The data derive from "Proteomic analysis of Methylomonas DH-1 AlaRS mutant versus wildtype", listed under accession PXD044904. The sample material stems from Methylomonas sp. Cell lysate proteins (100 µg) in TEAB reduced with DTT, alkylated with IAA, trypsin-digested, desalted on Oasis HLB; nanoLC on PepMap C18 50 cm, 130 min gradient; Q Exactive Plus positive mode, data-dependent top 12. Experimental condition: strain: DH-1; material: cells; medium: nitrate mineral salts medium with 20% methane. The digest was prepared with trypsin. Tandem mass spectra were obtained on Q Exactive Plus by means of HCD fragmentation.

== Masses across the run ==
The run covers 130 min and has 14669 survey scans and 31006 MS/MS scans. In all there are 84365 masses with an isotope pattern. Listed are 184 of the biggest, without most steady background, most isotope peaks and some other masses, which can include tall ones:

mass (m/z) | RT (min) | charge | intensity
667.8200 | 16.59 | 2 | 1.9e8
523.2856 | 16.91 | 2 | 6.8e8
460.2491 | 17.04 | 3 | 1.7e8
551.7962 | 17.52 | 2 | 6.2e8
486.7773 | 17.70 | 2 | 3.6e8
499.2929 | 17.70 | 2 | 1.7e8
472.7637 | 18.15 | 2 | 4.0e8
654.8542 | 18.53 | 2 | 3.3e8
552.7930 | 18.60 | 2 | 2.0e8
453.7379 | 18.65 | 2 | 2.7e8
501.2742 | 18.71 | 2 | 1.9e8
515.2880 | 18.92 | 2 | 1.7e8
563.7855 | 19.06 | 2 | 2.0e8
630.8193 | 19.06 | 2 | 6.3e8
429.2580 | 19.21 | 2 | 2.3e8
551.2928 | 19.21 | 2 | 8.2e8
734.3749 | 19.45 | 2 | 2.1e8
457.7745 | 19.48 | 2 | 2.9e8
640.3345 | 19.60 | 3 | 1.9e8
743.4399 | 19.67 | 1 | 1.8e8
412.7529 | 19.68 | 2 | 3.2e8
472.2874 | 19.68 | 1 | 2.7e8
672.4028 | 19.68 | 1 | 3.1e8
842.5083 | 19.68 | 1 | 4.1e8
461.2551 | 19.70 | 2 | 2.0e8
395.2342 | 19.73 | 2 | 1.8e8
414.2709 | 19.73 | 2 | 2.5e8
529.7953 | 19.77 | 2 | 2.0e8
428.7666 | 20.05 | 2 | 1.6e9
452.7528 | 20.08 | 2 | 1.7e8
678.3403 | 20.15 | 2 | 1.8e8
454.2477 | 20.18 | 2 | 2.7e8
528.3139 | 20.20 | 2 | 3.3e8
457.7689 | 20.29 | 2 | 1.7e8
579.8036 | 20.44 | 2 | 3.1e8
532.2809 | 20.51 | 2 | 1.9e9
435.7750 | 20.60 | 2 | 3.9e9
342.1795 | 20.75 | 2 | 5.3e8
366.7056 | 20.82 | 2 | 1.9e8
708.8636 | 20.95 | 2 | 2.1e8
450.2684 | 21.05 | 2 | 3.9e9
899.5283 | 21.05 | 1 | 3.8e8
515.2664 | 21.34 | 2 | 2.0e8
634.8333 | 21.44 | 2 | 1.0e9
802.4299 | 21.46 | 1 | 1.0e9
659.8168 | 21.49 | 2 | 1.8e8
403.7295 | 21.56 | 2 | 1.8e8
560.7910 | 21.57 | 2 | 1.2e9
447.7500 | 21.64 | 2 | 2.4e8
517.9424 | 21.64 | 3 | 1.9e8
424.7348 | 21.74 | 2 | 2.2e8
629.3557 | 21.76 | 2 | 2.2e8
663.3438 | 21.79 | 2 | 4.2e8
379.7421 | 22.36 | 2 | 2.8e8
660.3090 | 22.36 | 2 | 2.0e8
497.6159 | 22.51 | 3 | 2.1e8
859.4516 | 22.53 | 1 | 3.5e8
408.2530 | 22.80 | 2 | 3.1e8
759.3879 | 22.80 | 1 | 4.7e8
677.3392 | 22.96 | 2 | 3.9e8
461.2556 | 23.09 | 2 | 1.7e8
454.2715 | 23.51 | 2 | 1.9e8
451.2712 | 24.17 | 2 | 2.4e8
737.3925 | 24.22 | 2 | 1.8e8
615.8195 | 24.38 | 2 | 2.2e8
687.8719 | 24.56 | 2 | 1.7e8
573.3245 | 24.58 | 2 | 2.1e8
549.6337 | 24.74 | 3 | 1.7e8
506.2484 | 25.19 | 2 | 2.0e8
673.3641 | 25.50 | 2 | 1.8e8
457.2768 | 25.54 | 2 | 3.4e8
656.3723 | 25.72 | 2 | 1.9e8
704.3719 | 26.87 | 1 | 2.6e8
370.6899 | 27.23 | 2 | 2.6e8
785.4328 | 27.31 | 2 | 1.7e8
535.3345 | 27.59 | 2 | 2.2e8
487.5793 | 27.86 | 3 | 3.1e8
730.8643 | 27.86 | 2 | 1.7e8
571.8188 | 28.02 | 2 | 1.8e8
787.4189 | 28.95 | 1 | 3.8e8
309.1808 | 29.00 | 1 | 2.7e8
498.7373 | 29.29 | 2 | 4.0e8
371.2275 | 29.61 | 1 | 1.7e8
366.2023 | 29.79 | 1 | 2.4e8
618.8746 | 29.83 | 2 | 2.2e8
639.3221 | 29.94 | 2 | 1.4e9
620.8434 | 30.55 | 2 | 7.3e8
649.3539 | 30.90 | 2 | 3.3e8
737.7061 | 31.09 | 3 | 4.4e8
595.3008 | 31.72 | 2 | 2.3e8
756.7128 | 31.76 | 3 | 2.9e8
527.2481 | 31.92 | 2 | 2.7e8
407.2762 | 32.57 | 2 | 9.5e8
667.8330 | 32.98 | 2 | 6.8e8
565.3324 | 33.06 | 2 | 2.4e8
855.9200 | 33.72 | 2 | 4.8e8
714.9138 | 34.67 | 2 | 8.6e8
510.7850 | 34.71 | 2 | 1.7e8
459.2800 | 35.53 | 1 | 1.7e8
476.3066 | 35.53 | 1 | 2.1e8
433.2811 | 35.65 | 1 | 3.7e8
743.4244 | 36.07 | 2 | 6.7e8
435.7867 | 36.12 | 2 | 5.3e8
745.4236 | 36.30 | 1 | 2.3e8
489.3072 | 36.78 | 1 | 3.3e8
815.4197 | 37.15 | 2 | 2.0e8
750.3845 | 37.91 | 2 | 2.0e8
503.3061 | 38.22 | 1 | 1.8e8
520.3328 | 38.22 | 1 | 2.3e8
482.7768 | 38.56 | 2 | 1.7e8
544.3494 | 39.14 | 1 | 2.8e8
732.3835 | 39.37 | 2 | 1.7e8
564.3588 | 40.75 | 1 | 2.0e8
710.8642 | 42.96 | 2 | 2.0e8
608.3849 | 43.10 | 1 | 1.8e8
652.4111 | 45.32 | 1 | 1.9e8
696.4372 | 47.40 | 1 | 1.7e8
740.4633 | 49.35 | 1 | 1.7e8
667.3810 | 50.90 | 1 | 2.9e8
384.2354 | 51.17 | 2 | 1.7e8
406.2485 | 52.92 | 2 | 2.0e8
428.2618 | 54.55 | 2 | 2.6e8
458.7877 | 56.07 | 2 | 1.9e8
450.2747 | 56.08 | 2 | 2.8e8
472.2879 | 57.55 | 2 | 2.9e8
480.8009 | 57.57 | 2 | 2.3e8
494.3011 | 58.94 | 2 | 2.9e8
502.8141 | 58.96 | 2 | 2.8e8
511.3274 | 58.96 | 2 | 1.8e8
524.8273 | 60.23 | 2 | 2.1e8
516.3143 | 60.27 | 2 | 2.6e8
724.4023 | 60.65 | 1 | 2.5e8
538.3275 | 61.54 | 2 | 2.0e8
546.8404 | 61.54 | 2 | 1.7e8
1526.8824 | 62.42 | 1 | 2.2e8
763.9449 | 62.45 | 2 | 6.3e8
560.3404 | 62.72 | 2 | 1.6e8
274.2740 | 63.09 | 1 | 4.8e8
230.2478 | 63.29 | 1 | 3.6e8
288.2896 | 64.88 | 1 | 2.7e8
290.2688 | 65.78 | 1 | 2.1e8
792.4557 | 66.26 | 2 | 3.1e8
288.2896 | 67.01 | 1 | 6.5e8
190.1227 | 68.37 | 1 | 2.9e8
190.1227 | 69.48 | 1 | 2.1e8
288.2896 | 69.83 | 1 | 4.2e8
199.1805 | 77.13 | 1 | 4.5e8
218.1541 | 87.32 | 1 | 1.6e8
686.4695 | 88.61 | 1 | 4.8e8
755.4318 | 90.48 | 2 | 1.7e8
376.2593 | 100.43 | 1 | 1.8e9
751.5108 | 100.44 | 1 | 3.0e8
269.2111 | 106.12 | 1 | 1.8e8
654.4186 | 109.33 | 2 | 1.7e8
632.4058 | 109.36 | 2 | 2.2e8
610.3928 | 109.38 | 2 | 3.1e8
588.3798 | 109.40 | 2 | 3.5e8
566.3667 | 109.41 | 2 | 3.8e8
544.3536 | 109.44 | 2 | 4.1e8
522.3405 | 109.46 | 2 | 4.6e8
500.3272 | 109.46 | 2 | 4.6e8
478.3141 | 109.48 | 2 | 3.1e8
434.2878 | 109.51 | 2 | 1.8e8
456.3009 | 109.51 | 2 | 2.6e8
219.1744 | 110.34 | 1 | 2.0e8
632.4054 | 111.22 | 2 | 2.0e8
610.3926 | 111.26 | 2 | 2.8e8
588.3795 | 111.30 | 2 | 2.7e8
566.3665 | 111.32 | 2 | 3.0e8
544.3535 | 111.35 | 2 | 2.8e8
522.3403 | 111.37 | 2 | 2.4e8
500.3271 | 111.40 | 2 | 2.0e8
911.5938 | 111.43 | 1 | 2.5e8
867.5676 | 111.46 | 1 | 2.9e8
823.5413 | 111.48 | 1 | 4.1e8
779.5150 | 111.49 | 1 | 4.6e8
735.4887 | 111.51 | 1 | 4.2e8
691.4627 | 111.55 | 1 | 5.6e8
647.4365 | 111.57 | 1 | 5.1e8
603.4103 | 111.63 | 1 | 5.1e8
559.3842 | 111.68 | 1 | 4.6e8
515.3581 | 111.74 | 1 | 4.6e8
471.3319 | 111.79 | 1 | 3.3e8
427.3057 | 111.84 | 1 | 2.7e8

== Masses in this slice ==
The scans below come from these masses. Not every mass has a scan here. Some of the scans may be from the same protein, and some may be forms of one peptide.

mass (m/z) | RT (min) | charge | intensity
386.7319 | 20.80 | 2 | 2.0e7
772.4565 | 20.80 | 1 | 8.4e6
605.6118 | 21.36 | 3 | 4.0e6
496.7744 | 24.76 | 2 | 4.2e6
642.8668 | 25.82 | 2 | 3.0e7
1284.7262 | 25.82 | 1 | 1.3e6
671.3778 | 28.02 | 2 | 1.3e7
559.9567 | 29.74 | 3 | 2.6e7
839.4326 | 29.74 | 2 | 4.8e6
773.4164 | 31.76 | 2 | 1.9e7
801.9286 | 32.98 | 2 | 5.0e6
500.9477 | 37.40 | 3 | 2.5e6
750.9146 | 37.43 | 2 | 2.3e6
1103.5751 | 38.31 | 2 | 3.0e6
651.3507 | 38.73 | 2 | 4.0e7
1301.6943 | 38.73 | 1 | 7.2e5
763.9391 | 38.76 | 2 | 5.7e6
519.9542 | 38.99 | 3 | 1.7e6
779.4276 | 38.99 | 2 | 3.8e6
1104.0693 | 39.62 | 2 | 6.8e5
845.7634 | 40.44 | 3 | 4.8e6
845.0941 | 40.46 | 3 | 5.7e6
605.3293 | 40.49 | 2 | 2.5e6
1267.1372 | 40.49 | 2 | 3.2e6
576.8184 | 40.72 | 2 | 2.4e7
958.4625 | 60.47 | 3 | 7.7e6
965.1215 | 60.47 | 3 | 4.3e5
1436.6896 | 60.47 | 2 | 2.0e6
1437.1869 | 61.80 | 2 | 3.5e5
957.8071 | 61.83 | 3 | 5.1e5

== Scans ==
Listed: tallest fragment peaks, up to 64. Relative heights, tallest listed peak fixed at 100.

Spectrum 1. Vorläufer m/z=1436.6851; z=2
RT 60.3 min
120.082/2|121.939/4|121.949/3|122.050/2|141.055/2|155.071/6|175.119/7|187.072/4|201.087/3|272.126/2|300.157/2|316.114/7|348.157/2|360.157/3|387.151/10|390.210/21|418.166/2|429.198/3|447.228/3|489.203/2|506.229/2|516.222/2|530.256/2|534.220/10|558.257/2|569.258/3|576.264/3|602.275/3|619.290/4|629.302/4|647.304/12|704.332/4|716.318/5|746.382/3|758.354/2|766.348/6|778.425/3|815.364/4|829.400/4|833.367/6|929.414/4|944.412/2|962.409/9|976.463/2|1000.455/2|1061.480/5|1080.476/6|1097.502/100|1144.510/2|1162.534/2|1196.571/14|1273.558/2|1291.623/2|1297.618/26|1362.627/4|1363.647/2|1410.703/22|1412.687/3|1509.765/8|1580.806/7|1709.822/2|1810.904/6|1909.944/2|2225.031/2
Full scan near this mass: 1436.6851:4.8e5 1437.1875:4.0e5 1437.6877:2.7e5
Hits:
#1 DAEAFLGEEVTEAVITVPAYFNDSQR picked at isotope +1 (0.99)
Explained peaks: 1097.50 [y9], 1297.62 [y11], 1410.70 [y12], 390.21 [y3], 1196.57 [y10], 647.30 [b6], 387.15 [b4], 534.22 [b5], 962.41 [b9], 1509.77 [y13], 316.11 [b3], 175.12 [y1], 1580.81 [y14], 1810.90 [y16], 833.37 [b8], 1080.48 [y9-NH3], 766.35 [y6], 1061.48 [b10], 929.41 [y7], 815.36 [b8-H2O], 704.33 [b7], 187.07 [b2], 447.23 [internal-FLGE], 746.38 [y13-H2O^2], 429.20 [internal-LGEE], 201.09 [internal-AE], 1273.56 [b12-H2O], 1162.53 [b11], 1144.51 [b11-H2O], 506.23 [a5], 348.16 [internal-EAF], 120.08 [imm(F)], 300.16 [internal-LGE], 1000.46 [y8], 272.13 [internal-AEA]

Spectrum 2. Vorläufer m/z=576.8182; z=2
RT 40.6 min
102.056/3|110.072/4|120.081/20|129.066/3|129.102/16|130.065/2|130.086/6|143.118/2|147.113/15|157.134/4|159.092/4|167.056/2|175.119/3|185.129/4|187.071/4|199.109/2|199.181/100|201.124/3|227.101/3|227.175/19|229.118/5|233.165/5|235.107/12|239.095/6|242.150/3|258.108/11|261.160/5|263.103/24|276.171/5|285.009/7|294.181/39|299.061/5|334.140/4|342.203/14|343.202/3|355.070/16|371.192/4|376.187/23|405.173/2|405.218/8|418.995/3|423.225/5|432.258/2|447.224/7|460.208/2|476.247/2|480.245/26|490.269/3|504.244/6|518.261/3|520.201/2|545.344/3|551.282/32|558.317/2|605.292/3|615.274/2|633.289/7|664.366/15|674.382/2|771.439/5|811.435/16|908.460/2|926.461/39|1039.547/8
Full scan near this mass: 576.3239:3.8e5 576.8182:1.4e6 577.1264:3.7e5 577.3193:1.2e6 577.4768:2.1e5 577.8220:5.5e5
Hits:
#1 IIDFLAGEFK (0.99)
Explained peaks: 199.18 [a2], 294.18 [y2], 926.46 [y8], 551.28 [y5], 480.25 [y4], 263.10 [internal-DF], 376.19 [internal-IDF], 120.08 [imm(F)], 227.18 [b2], 129.10 [y1-H2O], 811.44 [y7], 664.37 [y6], 147.11 [y1], 342.20 [b3], 235.11 [internal-DF-CO], 258.11 [internal-AGE], 405.22 [y3-H2O], 1039.55 [y9], 447.22 [internal-DFLA], 130.09 [y1-NH3], 229.12 [internal-ID], 261.16 [internal-FL], 233.17 [internal-FL-CO], 276.17 [y2-H2O], 423.23 [y3], 371.19 [internal-LAGE], 187.07 [internal-GE], 157.13 [internal-LA-CO], 185.13 [internal-LA], 334.14 [internal-GEF], 242.15 [internal-LAG], 129.07 [internal-AG], 201.12 [internal-ID-CO], 102.06 [imm(E)]

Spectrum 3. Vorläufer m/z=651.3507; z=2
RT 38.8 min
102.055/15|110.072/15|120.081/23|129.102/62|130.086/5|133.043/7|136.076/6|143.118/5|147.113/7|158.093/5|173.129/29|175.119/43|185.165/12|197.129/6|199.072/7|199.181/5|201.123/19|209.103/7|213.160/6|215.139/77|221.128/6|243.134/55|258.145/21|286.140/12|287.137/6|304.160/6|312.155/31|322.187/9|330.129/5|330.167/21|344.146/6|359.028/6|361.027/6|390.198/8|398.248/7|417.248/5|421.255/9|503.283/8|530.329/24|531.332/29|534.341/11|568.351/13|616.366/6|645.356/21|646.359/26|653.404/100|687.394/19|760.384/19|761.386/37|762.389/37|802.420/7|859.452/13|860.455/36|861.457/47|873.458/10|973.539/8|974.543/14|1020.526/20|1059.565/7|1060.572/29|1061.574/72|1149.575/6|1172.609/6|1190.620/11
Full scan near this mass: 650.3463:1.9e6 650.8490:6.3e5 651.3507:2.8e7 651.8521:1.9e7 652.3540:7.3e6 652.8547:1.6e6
Hits:
#1 LESLVDDLIER (0.99)
Explained peaks: 215.14 [a2], 243.13 [b2], 175.12 [y1], 312.16 [b3-H2O], 530.33 [y4], 645.36 [y5], 330.17 [b3], 760.38 [y6], 102.06 [imm(E)], 859.45 [y7], 1059.57 [y9], 304.16 [y2], 344.15 [internal-DDL], 287.14 [y2-NH3], 417.25 [y3], 330.13 [internal-VDD], 158.09 [y1-NH3]
Probable second peptide in the scan: VIAHLPIDC[Carbamidomethyl]ATFLLNEK, charge 3, m/z 652.02; its peaks: 147.11 [y1], 213.16 [b2], 390.20 [y3], 421.26 [b4], 503.28 [y4], 534.34 [b5], 616.37 [y5]

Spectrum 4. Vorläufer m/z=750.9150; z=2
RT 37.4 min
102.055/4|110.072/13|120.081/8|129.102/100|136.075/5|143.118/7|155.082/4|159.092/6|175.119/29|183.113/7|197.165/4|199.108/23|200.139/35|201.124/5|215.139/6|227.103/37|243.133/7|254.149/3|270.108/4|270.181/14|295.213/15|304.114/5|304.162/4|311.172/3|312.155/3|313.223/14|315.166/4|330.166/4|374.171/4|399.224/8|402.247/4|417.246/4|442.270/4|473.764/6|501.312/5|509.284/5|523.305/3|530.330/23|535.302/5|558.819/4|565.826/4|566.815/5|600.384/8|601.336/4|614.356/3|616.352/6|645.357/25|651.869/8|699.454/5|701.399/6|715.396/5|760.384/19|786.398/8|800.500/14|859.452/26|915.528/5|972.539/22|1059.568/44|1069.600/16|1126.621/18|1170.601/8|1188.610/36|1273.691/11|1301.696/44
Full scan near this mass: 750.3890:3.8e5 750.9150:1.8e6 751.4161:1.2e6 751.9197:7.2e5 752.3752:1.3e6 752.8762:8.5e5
Relative to scan 3, the neutral mass is about 199.13 Da heavier. The peaks in common include scan 3's y1, y2, y3, y4, y5, y6, y7 and y9. Shifted by that mass: scan 3's b2 to 442.27 (b4 here).
Hits:
#1 AKLESLVDDLIER (0.99)
Explained peaks: 1301.70 [y11], 1059.57 [y9], 1188.61 [y10], 200.14 [b2], 175.12 [y1], 859.45 [y7], 645.36 [y5], 530.33 [y4], 972.54 [y8], 760.38 [y6], 295.21 [b3-H2O], 313.22 [b3], 1170.60 [y10-H2O], 243.13 [internal-LE], 183.11 [b2-NH3], 215.14 [internal-LE-CO], 715.40 [y12^2], 201.12 [internal-SL], 442.27 [b4], 417.25 [y3], 330.17 [internal-LES], 304.16 [y2], 102.06 [imm(E)], 312.16 [internal-LES-H2O]

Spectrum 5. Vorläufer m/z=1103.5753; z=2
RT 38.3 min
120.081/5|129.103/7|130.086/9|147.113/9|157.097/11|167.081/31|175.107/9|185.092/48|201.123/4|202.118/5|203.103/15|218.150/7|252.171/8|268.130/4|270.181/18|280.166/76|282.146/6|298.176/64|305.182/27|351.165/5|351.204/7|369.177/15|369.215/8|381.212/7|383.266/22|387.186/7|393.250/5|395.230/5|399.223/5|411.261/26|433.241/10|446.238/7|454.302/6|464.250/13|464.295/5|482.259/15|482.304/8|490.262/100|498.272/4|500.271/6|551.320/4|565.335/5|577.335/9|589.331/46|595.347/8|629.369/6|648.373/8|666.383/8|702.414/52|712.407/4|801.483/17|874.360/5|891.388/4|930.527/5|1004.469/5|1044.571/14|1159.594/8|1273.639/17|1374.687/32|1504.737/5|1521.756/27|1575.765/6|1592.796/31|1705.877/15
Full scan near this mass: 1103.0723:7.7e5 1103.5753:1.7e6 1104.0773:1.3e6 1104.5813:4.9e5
Hits:
#1 TTPSIIAFTNDNEVLVGQSAK picked at isotope +1 (0.99)
Explained peaks: 490.26 [y5], 280.17 [internal-PSI-H2O], 298.18 [internal-PSI], 702.41 [y7], 185.09 [b2-H2O], 589.33 [y6], 1374.69 [y13], 1592.80 [y15], 1521.76 [y14], 305.18 [y3], 411.26 [internal-PSII], 270.18 [internal-LVG], 801.48 [y8], 1273.64 [y12], 369.18 [b4-H2O], 1705.88 [y16], 203.10 [b2], 482.26 [b5-H2O], 1044.57 [y10], 157.10 [internal-VG], 433.24 [y4], 130.09 [y1-NH3], 175.11 [a2], 147.11 [y1], 1159.59 [y11], 666.38 [b7-H2O], 595.35 [b6-H2O], 129.10 [y1-H2O], 218.15 [y2], 387.19 [b4], 282.15 [b3-H2O], 629.37 [internal-PSIIAF], 1575.77 [y15-NH3], 500.27 [b5], 930.53 [y9], 399.22 [internal-TPSI], 1504.74 [y14-NH3], 120.08 [imm(F)], 201.12 [y2-NH3]

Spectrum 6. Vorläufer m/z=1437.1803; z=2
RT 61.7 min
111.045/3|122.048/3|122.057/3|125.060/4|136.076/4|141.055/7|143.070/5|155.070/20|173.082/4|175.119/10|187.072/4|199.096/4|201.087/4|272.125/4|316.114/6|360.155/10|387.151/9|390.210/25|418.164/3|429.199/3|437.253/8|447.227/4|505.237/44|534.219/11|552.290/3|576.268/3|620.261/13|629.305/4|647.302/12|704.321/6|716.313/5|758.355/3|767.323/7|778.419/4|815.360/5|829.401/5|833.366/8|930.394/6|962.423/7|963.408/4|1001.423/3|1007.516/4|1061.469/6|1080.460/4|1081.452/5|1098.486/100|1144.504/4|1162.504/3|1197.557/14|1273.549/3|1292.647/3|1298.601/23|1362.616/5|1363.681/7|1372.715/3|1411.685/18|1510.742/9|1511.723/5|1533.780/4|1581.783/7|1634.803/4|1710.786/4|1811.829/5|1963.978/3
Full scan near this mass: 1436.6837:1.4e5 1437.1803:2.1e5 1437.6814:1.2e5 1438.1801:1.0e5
Hits:
#1 DAEAFLGEEVTEAVITVPAYFN[Deamidated]DSQR picked at isotope +1 (0.90)
Explained peaks: 1098.49 [y9], 505.24 [y4], 390.21 [y3], 1298.60 [y11], 1411.69 [y12], 1197.56 [y10], 620.26 [y5], 647.30 [b6], 534.22 [b5], 175.12 [y1], 387.15 [b4], 1510.74 [y13], 833.37 [b8], 962.42 [b9], 767.32 [y6], 1581.78 [y14], 316.11 [b3], 1061.47 [b10], 930.39 [y7], 704.32 [b7], 1362.62 [b13], 1081.45 [y9-NH3], 815.36 [b8-H2O], 272.13 [internal-AEA], 629.31 [b6-H2O], 201.09 [internal-AE], 1144.50 [b11-H2O], 136.08 [imm(Y)], 1080.46 [y9-H2O], 187.07 [b2], 447.23 [internal-FLGE], 1162.50 [b11], 429.20 [internal-LGEE], 1273.55 [b12-H2O], 1001.42 [y8]

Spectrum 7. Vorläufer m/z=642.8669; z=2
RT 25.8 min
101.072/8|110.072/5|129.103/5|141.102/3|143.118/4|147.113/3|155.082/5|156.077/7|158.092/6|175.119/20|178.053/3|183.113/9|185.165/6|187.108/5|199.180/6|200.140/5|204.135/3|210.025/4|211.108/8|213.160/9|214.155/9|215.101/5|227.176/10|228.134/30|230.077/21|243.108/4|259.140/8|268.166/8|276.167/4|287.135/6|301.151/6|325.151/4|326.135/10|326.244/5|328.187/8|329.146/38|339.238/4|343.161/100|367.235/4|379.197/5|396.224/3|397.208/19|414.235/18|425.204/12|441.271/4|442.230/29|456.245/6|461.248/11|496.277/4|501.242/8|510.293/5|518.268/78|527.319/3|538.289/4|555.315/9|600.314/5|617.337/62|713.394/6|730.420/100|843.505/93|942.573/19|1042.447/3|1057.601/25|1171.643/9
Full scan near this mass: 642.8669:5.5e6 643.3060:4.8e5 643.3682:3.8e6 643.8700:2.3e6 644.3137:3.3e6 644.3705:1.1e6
Hits:
#1 INDVILVGGQTR (0.99)
Explained peaks: 343.16 [b3], 730.42 [y7], 843.51 [y8], 518.27 [y5], 617.34 [y6], 329.15 [internal-NDV], 228.13 [b2], 442.23 [b4], 1057.60 [y10], 230.08 [internal-ND], 175.12 [y1], 942.57 [y9], 414.24 [a4], 425.20 [b4-NH3], 461.25 [y4], 227.18 [internal-IL], 326.14 [b3-NH3], 555.32 [b5], 213.16 [internal-VI], 1171.64 [y11], 259.14 [y2-NH3], 501.24 [y5-NH3], 101.07 [imm(Q)], 211.11 [b2-NH3], 328.19 [internal-DVI], 185.17 [internal-VI-CO], 199.18 [internal-IL-CO], 158.09 [y1-NH3], 713.39 [y7-NH3], 287.14 [internal-GQT], 187.11 [internal-DV-CO], 600.31 [y6-NH3], 326.24 [internal-VIL], 200.14 [a2], 215.10 [internal-DV], 243.11 [internal-GGQ], 325.15 [b3-H2O], 538.29 [b5-NH3], 441.27 [internal-DVIL], 276.17 [y2], 527.32 [a5]

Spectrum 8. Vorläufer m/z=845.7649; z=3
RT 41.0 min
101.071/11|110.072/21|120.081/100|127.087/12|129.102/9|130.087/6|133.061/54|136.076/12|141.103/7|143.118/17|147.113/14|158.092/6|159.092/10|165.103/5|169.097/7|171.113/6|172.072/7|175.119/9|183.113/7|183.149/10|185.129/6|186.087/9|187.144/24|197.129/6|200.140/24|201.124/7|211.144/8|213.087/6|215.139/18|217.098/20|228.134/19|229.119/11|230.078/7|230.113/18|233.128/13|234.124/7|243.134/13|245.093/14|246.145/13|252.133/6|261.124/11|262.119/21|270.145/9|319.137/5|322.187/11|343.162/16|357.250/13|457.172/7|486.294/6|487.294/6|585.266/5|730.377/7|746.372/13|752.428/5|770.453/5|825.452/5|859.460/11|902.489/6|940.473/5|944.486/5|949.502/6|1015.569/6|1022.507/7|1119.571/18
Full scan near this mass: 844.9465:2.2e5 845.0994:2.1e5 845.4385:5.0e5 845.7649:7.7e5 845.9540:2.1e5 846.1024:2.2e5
Hits:
#1 IELSSAEQTDINLPYITADASGPK picked at isotope +2 (0.90)
Explained peaks: 1119.57 [y11], 215.14 [a2], 147.11 [y1], 243.13 [b2], 746.37 [y8], 136.08 [imm(Y)], 859.46 [y9], 101.07 [imm(Q)], 129.10 [y1-H2O], 1022.51 [y10], 130.09 [y1-NH3]

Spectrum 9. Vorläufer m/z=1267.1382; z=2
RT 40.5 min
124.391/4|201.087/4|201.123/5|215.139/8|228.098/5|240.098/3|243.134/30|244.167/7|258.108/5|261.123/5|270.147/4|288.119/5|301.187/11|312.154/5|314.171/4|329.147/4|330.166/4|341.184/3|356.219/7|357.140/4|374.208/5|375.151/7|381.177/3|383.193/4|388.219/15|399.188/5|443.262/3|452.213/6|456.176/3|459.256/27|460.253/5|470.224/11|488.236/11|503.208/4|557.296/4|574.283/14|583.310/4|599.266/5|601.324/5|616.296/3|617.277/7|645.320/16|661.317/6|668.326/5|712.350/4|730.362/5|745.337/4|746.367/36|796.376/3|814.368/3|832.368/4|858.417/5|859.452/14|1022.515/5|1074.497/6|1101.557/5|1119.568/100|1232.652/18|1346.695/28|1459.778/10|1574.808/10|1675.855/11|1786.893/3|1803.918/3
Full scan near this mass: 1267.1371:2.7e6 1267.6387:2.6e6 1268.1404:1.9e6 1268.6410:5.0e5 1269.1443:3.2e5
Hits:
#1 IELSSAEQTDINLPYITADASGPK (0.99)
Explained peaks: 1119.57 [y11], 746.37 [y8], 243.13 [b2], 1346.70 [y13], 459.26 [y5], 1232.65 [y12], 645.32 [y7], 388.22 [y4], 859.45 [y9], 574.28 [y6], 1675.86 [y16], 301.19 [y3], 1574.81 [y15], 1459.78 [y14], 215.14 [a2], 375.15 [internal-SSAE], 244.17 [y2], 356.22 [b3], 661.32 [internal-PYITAD], 1074.50 [b10], 730.36 [b7], 261.12 [internal-PY], 1022.52 [y10], 1101.56 [y11-H2O], 601.32 [b6], 288.12 [internal-SAE], 858.42 [b8], 312.15 [internal-ELS-H2O], 374.21 [internal-LPY], 258.11 [internal-EQ], 201.12 [internal-LS], 330.17 [internal-ELS], 201.09 [internal-AE], 583.31 [b6-H2O], 712.35 [b7-H2O], 329.15 [internal-AEQ], 1803.92 [y17], 240.10 [internal-EQ-H2O], 1786.89 [y17-NH3]

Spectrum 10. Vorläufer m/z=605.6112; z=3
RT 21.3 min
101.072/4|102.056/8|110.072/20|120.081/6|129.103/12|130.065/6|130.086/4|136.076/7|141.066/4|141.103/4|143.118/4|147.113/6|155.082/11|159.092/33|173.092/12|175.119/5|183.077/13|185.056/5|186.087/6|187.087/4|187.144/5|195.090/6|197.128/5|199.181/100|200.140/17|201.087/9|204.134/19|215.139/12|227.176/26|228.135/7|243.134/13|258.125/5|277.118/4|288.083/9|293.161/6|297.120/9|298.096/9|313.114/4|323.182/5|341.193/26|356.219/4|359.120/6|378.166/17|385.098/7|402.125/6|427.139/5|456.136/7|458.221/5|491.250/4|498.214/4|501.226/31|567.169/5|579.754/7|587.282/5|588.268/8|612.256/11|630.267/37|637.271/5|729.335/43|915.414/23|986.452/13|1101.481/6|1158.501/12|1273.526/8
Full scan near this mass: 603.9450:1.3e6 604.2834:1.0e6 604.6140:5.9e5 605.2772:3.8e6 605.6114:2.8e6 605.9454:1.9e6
Hits:
#1 IIEANN[Deamidated]GDAWVEC[Carbamidomethyl]HGK picked at isotope +1 (0.90)
Explained peaks: 199.18 [a2], 729.34 [y6], 630.27 [y5], 159.09 [imm(W)], 501.23 [y4], 341.19 [y3], 227.18 [b2], 915.41 [y7], 110.07 [imm(H)], 204.13 [y2], 183.08 [internal-EA-H2O], 986.45 [y8], 243.13 [internal-IE], 129.10 [y1-H2O], 1158.50 [y10], 215.14 [internal-IE-CO], 173.09 [internal-EA-CO], 612.26 [y5-H2O], 288.08 [internal-N[Deamidated]GD], 298.10 [internal-C[Carbamidomethyl]H], 201.09 [internal-EA], 102.06 [imm(E)], 1273.53 [y11], 579.75 [y10^2], 147.11 [y1], 402.13 [internal-NN[Deamidated]GD], 186.09 [internal-AN], 359.12 [internal-N[Deamidated]GDA], 1101.48 [y9], 323.18 [y3-H2O], 637.27 [y11^2], 427.14 [internal-EC[Carbamidomethyl]H], 258.13 [internal-AW], 356.22 [b3], 130.09 [y1-NH3]

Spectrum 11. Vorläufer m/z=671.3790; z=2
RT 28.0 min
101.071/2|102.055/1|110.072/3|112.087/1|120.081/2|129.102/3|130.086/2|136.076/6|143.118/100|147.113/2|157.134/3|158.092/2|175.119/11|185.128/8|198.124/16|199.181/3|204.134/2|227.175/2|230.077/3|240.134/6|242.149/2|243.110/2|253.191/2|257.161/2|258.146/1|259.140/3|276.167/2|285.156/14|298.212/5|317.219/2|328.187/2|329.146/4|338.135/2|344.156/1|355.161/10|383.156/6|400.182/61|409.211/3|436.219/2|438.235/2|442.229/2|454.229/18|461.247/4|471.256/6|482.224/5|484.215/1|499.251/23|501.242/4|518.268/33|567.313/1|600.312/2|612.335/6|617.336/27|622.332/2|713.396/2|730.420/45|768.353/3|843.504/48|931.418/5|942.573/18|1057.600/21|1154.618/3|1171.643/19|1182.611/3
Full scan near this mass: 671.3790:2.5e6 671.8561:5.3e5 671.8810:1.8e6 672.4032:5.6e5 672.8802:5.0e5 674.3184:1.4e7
Relative to scan 7, the neutral mass is about 57.02 Da heavier. Recurring here: that scan's y4, y5, y6, y7, y8, y9, y10 and y11. Moved by the same mass: that scan's b2 to 285.16, b3 to 400.18, b4 to 499.25, b5 to 612.34.
Hits:
#1 [Carbamidomethyl]-INDVILVGGQTR (0.85)
#2 anything else (0.15)
Explained peaks: 143.12 [a1], 400.18 [b3], 843.50 [y8], 730.42 [y7], 518.27 [y5], 617.34 [y6], 499.25 [b4], 1057.60 [y10], 1171.64 [y11], 942.57 [y9], 285.16 [b2], 175.12 [y1], 471.26 [a4], 383.16 [b3-NH3], 612.34 [b5], 482.22 [b4-NH3], 501.24 [y5-NH3], 329.15 [internal-NDV], 461.25 [y4], 199.18 [internal-IL-CO], 259.14 [y2-NH3], 1154.62 [y11-NH3], 230.08 [internal-ND], 600.31 [y6-NH3], 713.40 [y7-NH3], 328.19 [internal-DVI], 101.07 [imm(Q)], 227.18 [internal-IL], 158.09 [y1-NH3], 276.17 [y2], 442.23 [internal-NDVI], 257.16 [a2], 243.11 [internal-GGQ], 112.09 [imm(R-NH3)], 344.16 [internal-GGQT]

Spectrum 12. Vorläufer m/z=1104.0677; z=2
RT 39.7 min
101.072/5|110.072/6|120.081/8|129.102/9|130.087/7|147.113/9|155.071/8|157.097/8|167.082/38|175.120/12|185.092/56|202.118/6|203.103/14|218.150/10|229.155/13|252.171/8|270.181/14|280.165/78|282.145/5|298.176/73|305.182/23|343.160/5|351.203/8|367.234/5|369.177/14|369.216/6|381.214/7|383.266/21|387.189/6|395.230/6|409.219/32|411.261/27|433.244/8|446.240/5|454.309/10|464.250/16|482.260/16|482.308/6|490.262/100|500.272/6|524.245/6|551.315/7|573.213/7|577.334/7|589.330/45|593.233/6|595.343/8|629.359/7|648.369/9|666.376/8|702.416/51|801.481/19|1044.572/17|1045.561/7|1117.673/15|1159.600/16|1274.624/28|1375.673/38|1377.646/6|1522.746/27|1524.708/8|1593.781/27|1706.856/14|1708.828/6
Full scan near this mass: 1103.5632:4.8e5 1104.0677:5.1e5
Hits:
#1 TTPSIIAFTN[Deamidated]DNEVLVGQSAK picked at isotope +1 (0.90)
Explained peaks: 490.26 [y5], 280.17 [internal-PSI-H2O], 298.18 [internal-PSI], 185.09 [b2-H2O], 702.42 [y7], 589.33 [y6], 1375.67 [y13], 1274.62 [y12], 1593.78 [y15], 1522.75 [y14], 411.26 [internal-PSII], 305.18 [y3], 801.48 [y8], 1044.57 [y10], 1159.60 [y11], 482.26 [b5-H2O], 270.18 [internal-LVG], 1706.86 [y16], 203.10 [b2], 369.18 [b4-H2O], 218.15 [y2], 129.10 [y1-H2O], 147.11 [y1], 595.34 [b6-H2O], 666.38 [b7-H2O], 433.24 [y4], 157.10 [internal-VG], 120.08 [imm(F)], 130.09 [y1-NH3], 500.27 [b5], 387.19 [b4], 282.15 [b3-H2O], 101.07 [imm(Q)], 343.16 [internal-NEV]

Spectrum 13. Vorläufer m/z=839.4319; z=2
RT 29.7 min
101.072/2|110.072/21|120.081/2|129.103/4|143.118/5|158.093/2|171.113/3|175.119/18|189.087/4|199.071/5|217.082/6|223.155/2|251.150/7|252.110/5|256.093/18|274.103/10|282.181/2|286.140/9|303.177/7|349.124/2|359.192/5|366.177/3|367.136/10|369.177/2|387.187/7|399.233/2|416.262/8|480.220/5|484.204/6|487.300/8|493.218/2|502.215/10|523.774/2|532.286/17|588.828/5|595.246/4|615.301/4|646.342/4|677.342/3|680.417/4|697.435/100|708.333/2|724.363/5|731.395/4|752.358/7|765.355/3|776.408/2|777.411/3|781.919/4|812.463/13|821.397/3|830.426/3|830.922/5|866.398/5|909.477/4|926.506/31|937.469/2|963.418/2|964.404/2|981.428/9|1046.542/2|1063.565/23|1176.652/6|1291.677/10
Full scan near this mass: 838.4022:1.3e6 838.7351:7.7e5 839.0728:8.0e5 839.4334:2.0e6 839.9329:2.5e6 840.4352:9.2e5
Hits:
#1 DTGIDLHNDPLALQR (0.99)
Explained peaks: 697.44 [y6], 926.51 [y8], 1063.57 [y9], 110.07 [imm(H)], 256.09 [b3-H2O], 175.12 [y1], 532.29 [y9^2], 812.46 [y7], 502.22 [b5], 367.14 [internal-HND], 274.10 [b3], 1291.68 [y11], 286.14 [internal-GID], 981.43 [b9], 487.30 [y4], 416.26 [y3], 303.18 [y2], 387.19 [b4], 752.36 [b7], 251.15 [internal-LH], 217.08 [b2], 1176.65 [y10], 484.20 [b5-H2O], 143.12 [internal-GI-CO], 359.19 [a4], 830.92 [prec-NH3^2], 724.36 [a7], 199.07 [b2-H2O], 252.11 [internal-HN], 588.83 [y10^2], 480.22 [internal-DLHN], 866.40 [b8], 189.09 [a2], 781.92 [y14^2], 646.34 [y11^2], 731.40 [y13^2], 615.30 [b6], 909.48 [y8-NH3], 830.43 [prec-H2O^2], 171.11 [internal-GI], 366.18 [internal-DLH], 523.77 [y9-NH3^2], 158.09 [y1-NH3], 369.18 [b4-H2O], 1046.54 [y9-NH3], 399.23 [y3-NH3], 964.40 [b9-NH3], 963.42 [b9-H2O], 282.18 [internal-PLA], 223.16 [internal-LH-CO], 101.07 [imm(Q)]

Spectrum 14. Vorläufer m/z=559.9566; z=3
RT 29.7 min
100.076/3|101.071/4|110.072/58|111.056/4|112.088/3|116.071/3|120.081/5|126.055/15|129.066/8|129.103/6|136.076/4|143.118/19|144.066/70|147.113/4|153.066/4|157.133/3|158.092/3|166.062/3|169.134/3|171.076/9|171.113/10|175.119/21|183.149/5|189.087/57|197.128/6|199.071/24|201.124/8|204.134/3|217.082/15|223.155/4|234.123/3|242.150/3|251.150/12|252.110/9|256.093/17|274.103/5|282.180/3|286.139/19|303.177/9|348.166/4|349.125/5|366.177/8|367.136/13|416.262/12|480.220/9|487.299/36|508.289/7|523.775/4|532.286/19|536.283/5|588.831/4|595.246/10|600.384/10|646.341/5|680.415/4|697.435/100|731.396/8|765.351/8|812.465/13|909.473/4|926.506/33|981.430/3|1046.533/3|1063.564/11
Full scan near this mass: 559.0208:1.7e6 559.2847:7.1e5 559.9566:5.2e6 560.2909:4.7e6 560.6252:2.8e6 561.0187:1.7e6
Same neutral mass as scan 13, in a different charge state and at about the same time. The peaks in common include that scan's y6, y7, y8, y9, y9^2, y10^2, y11^2 and y13^2.
Hits:
#1 DTGIDLHNDPLALQR (0.99)
Explained peaks: 697.44 [y6], 110.07 [imm(H)], 189.09 [a2], 487.30 [y4], 926.51 [y8], 199.07 [b2-H2O], 175.12 [y1], 532.29 [y9^2], 286.14 [internal-GID], 143.12 [internal-GI-CO], 256.09 [b3-H2O], 217.08 [b2], 367.14 [internal-HND], 812.47 [y7], 416.26 [y3], 251.15 [internal-LH], 1063.56 [y9], 600.38 [y5], 171.11 [internal-GI], 480.22 [internal-DLHN], 252.11 [internal-HN], 303.18 [y2], 731.40 [y13^2], 366.18 [internal-DLH], 274.10 [b3], 646.34 [y11^2], 588.83 [y10^2], 523.78 [y9-NH3^2], 101.07 [imm(Q)], 909.47 [y8-NH3], 680.42 [y6-NH3], 223.16 [internal-LH-CO], 282.18 [internal-PLA], 981.43 [b9], 242.15 [internal-LQ], 1046.53 [y9-NH3], 112.09 [imm(R-NH3)], 158.09 [y1-NH3]

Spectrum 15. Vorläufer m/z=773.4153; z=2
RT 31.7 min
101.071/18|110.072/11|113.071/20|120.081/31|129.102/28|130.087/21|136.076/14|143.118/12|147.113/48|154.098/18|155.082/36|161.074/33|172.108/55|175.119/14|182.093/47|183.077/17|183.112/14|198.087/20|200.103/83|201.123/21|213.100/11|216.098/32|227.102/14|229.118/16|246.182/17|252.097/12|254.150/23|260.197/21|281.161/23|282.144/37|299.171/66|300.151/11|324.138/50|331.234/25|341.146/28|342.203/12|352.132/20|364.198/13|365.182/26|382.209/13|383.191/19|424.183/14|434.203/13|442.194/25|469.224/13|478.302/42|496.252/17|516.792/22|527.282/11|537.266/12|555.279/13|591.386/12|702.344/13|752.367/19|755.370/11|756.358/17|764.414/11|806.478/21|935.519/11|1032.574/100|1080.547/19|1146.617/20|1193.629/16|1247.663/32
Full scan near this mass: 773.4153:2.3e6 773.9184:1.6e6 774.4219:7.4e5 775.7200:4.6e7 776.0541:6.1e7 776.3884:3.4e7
Hits:
#1 QAVTNPENTLFAIK (0.99)
Explained peaks: 1032.57 [y9], 200.10 [b2], 299.17 [b3], 172.11 [a2], 147.11 [y1], 182.09 [b2-H2O], 478.30 [y4], 282.14 [b3-NH3], 1247.66 [y11], 216.10 [internal-TN], 120.08 [imm(F)], 341.15 [internal-NPE], 129.10 [y1-H2O], 331.23 [y3], 442.19 [internal-TNPE], 281.16 [b3-H2O], 516.79 [y9^2], 806.48 [y7], 201.12 [internal-VT], 260.20 [y2], 130.09 [y1-NH3], 1146.62 [y10], 198.09 [internal-TN-H2O], 383.19 [b4-NH3], 101.07 [a1], 183.08 [b2-NH3], 496.25 [b5-H2O], 227.10 [internal-PE], 183.11 [internal-VT-H2O], 702.34 [internal-PENTLF], 555.28 [internal-PENTL], 382.21 [b4-H2O], 591.39 [y5], 935.52 [y8], 764.41 [prec-H2O^2]

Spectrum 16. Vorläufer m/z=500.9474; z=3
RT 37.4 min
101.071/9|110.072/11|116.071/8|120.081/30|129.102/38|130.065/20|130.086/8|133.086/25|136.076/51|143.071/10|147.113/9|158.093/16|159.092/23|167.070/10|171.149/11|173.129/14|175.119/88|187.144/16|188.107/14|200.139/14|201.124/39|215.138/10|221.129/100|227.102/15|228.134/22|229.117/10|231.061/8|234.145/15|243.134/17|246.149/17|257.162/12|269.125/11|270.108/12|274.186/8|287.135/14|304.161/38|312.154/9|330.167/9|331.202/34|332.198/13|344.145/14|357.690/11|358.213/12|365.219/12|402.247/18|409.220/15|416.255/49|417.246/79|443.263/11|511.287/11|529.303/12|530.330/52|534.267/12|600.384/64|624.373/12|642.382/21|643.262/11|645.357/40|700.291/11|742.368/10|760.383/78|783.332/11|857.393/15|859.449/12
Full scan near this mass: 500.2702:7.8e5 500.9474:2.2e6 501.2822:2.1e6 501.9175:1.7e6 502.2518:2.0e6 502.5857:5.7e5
The same neutral mass as scan 4, at another charge and at about the same time. Recurring here: scan 4's b2, y1, y2, y3, y4, y5, y6 and y7.
Hits:
#1 AKLESLVDDLIER (0.98)
Explained peaks: 175.12 [y1], 417.25 [y3], 760.38 [y6], 530.33 [y4], 645.36 [y5], 304.16 [y2], 642.38 [b6], 158.09 [y1-NH3], 200.14 [b2], 344.15 [internal-DDL], 287.14 [y2-NH3], 529.30 [b5], 859.45 [y7], 624.37 [b6-H2O], 511.29 [b5-H2O], 742.37 [y6-H2O], 312.15 [internal-LES-H2O], 330.17 [internal-LES]

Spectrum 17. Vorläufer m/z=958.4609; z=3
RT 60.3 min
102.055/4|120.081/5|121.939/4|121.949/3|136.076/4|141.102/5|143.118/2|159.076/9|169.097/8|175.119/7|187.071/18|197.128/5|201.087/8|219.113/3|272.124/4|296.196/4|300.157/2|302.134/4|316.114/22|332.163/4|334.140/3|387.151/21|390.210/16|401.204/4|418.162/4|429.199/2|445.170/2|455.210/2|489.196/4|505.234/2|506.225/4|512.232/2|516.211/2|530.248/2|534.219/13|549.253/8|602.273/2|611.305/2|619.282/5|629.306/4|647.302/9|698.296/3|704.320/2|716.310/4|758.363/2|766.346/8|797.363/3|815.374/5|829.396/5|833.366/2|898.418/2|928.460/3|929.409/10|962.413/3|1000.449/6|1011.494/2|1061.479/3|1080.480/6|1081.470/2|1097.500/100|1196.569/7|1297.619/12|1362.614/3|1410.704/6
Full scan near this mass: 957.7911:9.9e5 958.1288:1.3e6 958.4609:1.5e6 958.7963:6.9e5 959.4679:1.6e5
Hits:
#1 DAEAFLGEEVTEAVITVPAYFNDSQR picked at isotope +2 (0.99)
Explained peaks: 1097.50 [y9], 316.11 [b3], 387.15 [b4], 187.07 [b2], 390.21 [y3], 534.22 [b5], 1297.62 [y11], 929.41 [y7], 647.30 [b6], 159.08 [a2], 766.35 [y6], 549.25 [y9^2], 201.09 [internal-AE], 169.10 [internal-PA], 175.12 [y1], 1196.57 [y10], 1080.48 [y9-NH3], 1410.70 [y12], 1000.45 [y8], 197.13 [internal-VP], 141.10 [internal-PA-CO], 120.08 [imm(F)], 619.28 [y5], 506.23 [a5], 332.16 [internal-PAY], 136.08 [imm(Y)], 401.20 [internal-VTEA], 272.12 [internal-AEA], 302.13 [internal-TEA], 102.06 [imm(E)], 962.41 [b9], 219.11 [internal-AF], 1061.48 [b10], 1362.61 [b13], 833.37 [b8], 505.23 [y4], 1011.49 [y18-NH3^2], 300.16 [internal-LGE], 704.32 [b7], 445.17 [internal-NDSQ], 516.21 [b5-H2O], 429.20 [internal-LGEE]

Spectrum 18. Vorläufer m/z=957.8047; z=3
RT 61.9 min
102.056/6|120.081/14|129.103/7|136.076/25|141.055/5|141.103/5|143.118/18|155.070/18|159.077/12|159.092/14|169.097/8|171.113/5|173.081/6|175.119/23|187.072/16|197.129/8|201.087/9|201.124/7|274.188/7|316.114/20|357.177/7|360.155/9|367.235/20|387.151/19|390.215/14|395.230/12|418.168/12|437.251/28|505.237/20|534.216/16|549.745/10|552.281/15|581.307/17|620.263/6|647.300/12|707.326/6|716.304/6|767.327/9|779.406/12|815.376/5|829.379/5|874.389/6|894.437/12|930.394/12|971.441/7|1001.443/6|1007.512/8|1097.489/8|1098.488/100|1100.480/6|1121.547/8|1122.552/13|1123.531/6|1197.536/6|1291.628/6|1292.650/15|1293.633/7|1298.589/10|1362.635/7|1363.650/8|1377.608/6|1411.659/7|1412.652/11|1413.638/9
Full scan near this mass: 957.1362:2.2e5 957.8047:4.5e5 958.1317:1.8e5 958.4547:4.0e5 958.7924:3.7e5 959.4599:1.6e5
Hits:
#1 DAEAFLGEEVTEAVITVPAYFNDSQR (0.80)
#2 anything else (0.20)
Explained peaks: 136.08 [imm(Y)], 175.12 [y1], 505.24 [y4], 316.11 [b3], 387.15 [b4], 187.07 [b2], 534.22 [b5], 390.22 [y3], 120.08 [imm(F)], 647.30 [b6], 159.08 [a2], 1097.49 [y9], 102.06 [imm(E)]

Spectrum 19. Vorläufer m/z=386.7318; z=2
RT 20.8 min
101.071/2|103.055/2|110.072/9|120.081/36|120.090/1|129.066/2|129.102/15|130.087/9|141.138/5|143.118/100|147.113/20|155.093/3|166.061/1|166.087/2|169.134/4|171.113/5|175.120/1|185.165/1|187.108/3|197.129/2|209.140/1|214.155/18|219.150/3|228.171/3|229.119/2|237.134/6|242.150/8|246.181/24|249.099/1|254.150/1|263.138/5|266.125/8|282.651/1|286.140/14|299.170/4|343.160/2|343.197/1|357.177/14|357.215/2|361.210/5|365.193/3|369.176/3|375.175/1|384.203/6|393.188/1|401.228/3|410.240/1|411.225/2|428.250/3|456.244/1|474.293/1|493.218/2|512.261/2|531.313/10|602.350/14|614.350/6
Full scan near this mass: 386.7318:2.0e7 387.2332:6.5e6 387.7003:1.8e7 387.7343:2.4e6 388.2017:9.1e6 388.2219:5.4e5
Hits:
#1 [Carbamidomethyl]-IAGLDVK (0.90)
Explained peaks: 143.12 [a1], 246.18 [y2], 147.11 [y1], 214.16 [a2], 129.10 [y1-H2O], 602.35 [y6], 286.14 [internal-GLD], 357.18 [internal-AGLD], 531.31 [y5], 130.09 [y1-NH3], 242.15 [b2], 171.11 [b1], 361.21 [y3], 299.17 [b3], 228.17 [y2-H2O], 229.12 [internal-LD], 129.07 [internal-AG], 101.07 [internal-AG-CO], 474.29 [y4], 343.20 [y3-H2O]

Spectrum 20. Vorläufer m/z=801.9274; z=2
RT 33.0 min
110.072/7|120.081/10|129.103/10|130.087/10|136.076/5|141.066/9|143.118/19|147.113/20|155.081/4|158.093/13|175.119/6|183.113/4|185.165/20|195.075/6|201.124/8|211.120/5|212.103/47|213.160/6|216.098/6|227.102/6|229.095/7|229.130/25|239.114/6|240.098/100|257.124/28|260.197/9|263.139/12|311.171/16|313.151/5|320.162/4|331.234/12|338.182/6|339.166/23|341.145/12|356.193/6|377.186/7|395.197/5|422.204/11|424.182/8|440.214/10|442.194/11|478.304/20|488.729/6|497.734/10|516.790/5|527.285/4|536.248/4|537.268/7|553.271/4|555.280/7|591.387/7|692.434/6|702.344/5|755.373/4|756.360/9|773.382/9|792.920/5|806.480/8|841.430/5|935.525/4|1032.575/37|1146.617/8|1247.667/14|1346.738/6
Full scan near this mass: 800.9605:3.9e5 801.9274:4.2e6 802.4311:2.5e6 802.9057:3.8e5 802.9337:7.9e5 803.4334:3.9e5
Hits: unassigned

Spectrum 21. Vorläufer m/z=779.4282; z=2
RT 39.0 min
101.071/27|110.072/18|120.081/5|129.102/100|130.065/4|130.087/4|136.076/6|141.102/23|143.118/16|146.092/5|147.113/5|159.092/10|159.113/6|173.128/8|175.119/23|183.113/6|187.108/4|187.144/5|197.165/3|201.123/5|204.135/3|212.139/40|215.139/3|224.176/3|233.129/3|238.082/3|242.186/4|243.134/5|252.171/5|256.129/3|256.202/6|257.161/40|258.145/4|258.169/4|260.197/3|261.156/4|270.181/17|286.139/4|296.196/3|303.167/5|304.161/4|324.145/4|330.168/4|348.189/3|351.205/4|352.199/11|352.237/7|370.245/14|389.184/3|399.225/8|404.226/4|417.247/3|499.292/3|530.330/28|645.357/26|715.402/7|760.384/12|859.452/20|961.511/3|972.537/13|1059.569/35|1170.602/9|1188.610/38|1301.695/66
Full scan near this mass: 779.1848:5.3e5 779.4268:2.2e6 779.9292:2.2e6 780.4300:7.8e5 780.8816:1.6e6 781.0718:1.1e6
Against scan 16, this peptide measures about 57.02 Da heavier. Recurring here: that scan's y1, y2, y3, y4, y5, y6 and y7. Moved by the same mass: scan 16's b2 to 257.16.
Hits:
#1 [Carbamidomethyl]-AKLESLVDDLIER (0.85)
#2 anything else (0.15)
Explained peaks: 1301.70 [y11], 257.16 [b2], 1188.61 [y10], 1059.57 [y9], 530.33 [y4], 101.07 [a1], 645.36 [y5], 175.12 [y1], 859.45 [y7], 370.25 [b3], 972.54 [y8], 760.38 [y6], 1170.60 [y10-H2O], 173.13 [internal-SL-CO], 715.40 [y12^2], 352.24 [b3-H2O], 183.11 [internal-SL-H2O], 201.12 [internal-SL], 243.13 [internal-LE], 304.16 [y2], 330.17 [internal-LES], 242.19 [internal-KL], 499.29 [b4], 215.14 [internal-LE-CO], 417.25 [y3]

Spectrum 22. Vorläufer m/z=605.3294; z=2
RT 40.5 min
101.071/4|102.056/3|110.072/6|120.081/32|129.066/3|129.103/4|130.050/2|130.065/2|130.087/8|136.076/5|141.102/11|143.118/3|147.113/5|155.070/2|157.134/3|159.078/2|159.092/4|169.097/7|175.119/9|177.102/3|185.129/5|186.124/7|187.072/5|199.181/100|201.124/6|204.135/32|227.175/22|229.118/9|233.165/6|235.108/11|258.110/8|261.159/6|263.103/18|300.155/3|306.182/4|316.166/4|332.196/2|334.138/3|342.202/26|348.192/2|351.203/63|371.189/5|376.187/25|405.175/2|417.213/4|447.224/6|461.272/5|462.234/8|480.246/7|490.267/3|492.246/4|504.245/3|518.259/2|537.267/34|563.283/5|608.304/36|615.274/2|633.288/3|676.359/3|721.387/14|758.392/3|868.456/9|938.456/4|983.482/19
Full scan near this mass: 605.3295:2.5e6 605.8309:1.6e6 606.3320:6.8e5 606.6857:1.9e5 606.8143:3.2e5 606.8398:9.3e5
Hits:
#1 IIDFLAGE[Carbamidomethyl]FK (0.30)
#2 IIDFLAGEFK[Carbamidomethyl] (0.15)
#3 anything else (0.55)
Explained peaks for the first candidate: 199.18 [a2], 608.30 [y5], 537.27 [y4], 120.08 [imm(F)], 342.20 [b3], 376.19 [internal-IDF], 227.18 [b2], 983.48 [y8], 263.10 [internal-DF], 721.39 [y6], 235.11 [internal-DF-CO], 868.46 [y7], 229.12 [internal-ID], 462.23 [y3-H2O], 130.09 [y1-NH3], 480.25 [y3], 261.16 [internal-FL], 233.17 [internal-FL-CO], 447.22 [internal-DFLA], 201.12 [internal-ID-CO], 147.11 [y1], 185.13 [internal-LA], 129.10 [y1-H2O], 101.07 [internal-AG-CO], 492.25 [y8^2], 129.07 [internal-AG], 334.14 [internal-E[Carbamidomethyl]F], 157.13 [internal-LA-CO], 332.20 [internal-FLA]

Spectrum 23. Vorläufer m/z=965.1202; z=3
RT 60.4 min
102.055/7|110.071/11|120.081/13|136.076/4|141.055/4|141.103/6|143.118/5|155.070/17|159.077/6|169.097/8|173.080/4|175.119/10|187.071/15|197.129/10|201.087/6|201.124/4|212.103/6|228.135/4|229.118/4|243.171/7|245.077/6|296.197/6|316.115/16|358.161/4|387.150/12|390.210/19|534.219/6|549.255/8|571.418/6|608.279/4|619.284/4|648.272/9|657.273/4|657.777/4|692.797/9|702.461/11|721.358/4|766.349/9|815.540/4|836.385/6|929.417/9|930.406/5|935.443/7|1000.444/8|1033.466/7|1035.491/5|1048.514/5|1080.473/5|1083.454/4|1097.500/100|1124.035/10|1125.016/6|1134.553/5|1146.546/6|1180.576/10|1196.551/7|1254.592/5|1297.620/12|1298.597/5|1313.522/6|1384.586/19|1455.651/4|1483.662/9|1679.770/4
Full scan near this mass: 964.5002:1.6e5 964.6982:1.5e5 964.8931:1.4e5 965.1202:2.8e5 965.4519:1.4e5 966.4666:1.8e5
Hits:
#1 DAEAFLGEEVTEAVITVPAYFNDSQR, carrying a sodium ion in place of a proton (+21.982 Da) at an undetermined site (0.90)
Explained peaks: 1097.50 [y9], 390.21 [y3], 1384.59 [b13], 316.12 [b3], 187.07 [b2], 120.08 [imm(F)], 387.15 [b4], 1297.62 [y11], 197.13 [internal-VP], 1124.04 [y20^2], 175.12 [y1], 1180.58 [y21^2], 766.35 [y6], 1483.66 [b14], 929.42 [y7], 169.10 [internal-PA], 1000.44 [y8], 549.26 [y9^2], 102.06 [imm(E)], 534.22 [b5], 141.10 [internal-PA-CO], 159.08 [a2], 201.09 [internal-AE], 1080.47 [y9-NH3], 136.08 [imm(Y)], 201.12 [internal-VT], 229.12 [internal-EV], 1083.45 [b10], 619.28 [y5], 1679.77 [b16-H2O]

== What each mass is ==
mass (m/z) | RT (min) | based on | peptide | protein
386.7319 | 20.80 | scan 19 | [Carbamidomethyl]-IAGLDVK | dnaK
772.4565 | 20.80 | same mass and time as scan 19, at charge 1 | [Carbamidomethyl]-IAGLDVK | dnaK
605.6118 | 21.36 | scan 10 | IIEANN[Deamidated]GDAWVEC[Carbamidomethyl]HGK picked at isotope +1 | dnaK
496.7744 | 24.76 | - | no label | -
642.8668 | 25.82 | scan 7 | INDVILVGGQTR | dnaK
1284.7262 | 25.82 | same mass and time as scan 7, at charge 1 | INDVILVGGQTR | dnaK
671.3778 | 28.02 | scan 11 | [Carbamidomethyl]-INDVILVGGQTR | dnaK
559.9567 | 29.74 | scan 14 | DTGIDLHNDPLALQR | dnaK
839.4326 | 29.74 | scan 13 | DTGIDLHNDPLALQR | dnaK
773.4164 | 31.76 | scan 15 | QAVTNPENTLFAIK | dnaK
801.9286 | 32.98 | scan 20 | no label | -
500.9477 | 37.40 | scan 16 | AKLESLVDDLIER | dnaK
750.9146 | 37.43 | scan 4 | AKLESLVDDLIER | dnaK
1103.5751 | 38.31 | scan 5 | TTPSIIAFTNDNEVLVGQSAK picked at isotope +1 | dnaK
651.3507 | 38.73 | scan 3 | LESLVDDLIER | dnaK
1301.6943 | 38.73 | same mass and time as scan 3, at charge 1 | LESLVDDLIER | dnaK
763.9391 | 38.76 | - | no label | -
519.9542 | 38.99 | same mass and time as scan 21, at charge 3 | [Carbamidomethyl]-AKLESLVDDLIER | dnaK
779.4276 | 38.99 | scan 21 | [Carbamidomethyl]-AKLESLVDDLIER | dnaK
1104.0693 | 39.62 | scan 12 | TTPSIIAFTN[Deamidated]DNEVLVGQSAK picked at isotope +1 | dnaK
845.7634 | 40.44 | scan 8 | IELSSAEQTDINLPYITADASGPK picked at isotope +2 | dnaK
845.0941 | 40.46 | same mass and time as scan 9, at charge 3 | IELSSAEQTDINLPYITADASGPK | dnaK
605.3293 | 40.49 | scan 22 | IIDFLAGE[Carbamidomethyl]FK (only a guess) | dnaK, if the peptide is right
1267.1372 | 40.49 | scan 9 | IELSSAEQTDINLPYITADASGPK | dnaK
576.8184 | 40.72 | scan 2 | IIDFLAGEFK | dnaK
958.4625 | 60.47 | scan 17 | DAEAFLGEEVTEAVITVPAYFNDSQR picked at isotope +2 | dnaK
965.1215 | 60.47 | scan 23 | DAEAFLGEEVTEAVITVPAYFNDSQR, carrying a sodium ion in place of a proton (+21.982 Da) at an undetermined site | dnaK
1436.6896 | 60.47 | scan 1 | DAEAFLGEEVTEAVITVPAYFNDSQR picked at isotope +1 | dnaK
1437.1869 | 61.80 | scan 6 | DAEAFLGEEVTEAVITVPAYFN[Deamidated]DSQR picked at isotope +1 | dnaK
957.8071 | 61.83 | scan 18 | DAEAFLGEEVTEAVITVPAYFNDSQR (uncertain) | dnaK, if the peptide is right

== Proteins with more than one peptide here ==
- Scans 1, 2, 3, 4, 5, 6, 7, 8, 9, 10, 11, 12, 13, 14, 15, 16, 17, 19, 21 and 23: 11 peptides of Chaperone protein DnaK (dnaK, A0A291ILQ2, Methylomonas koyamae). These scans cover residues 35-55, 57-70, 93-108, 126-151, 160-166, 236-245, 247-261, 271-294, 303-315 and 334-345 of its 645 residues. Scans 18 and 22 may belong here too.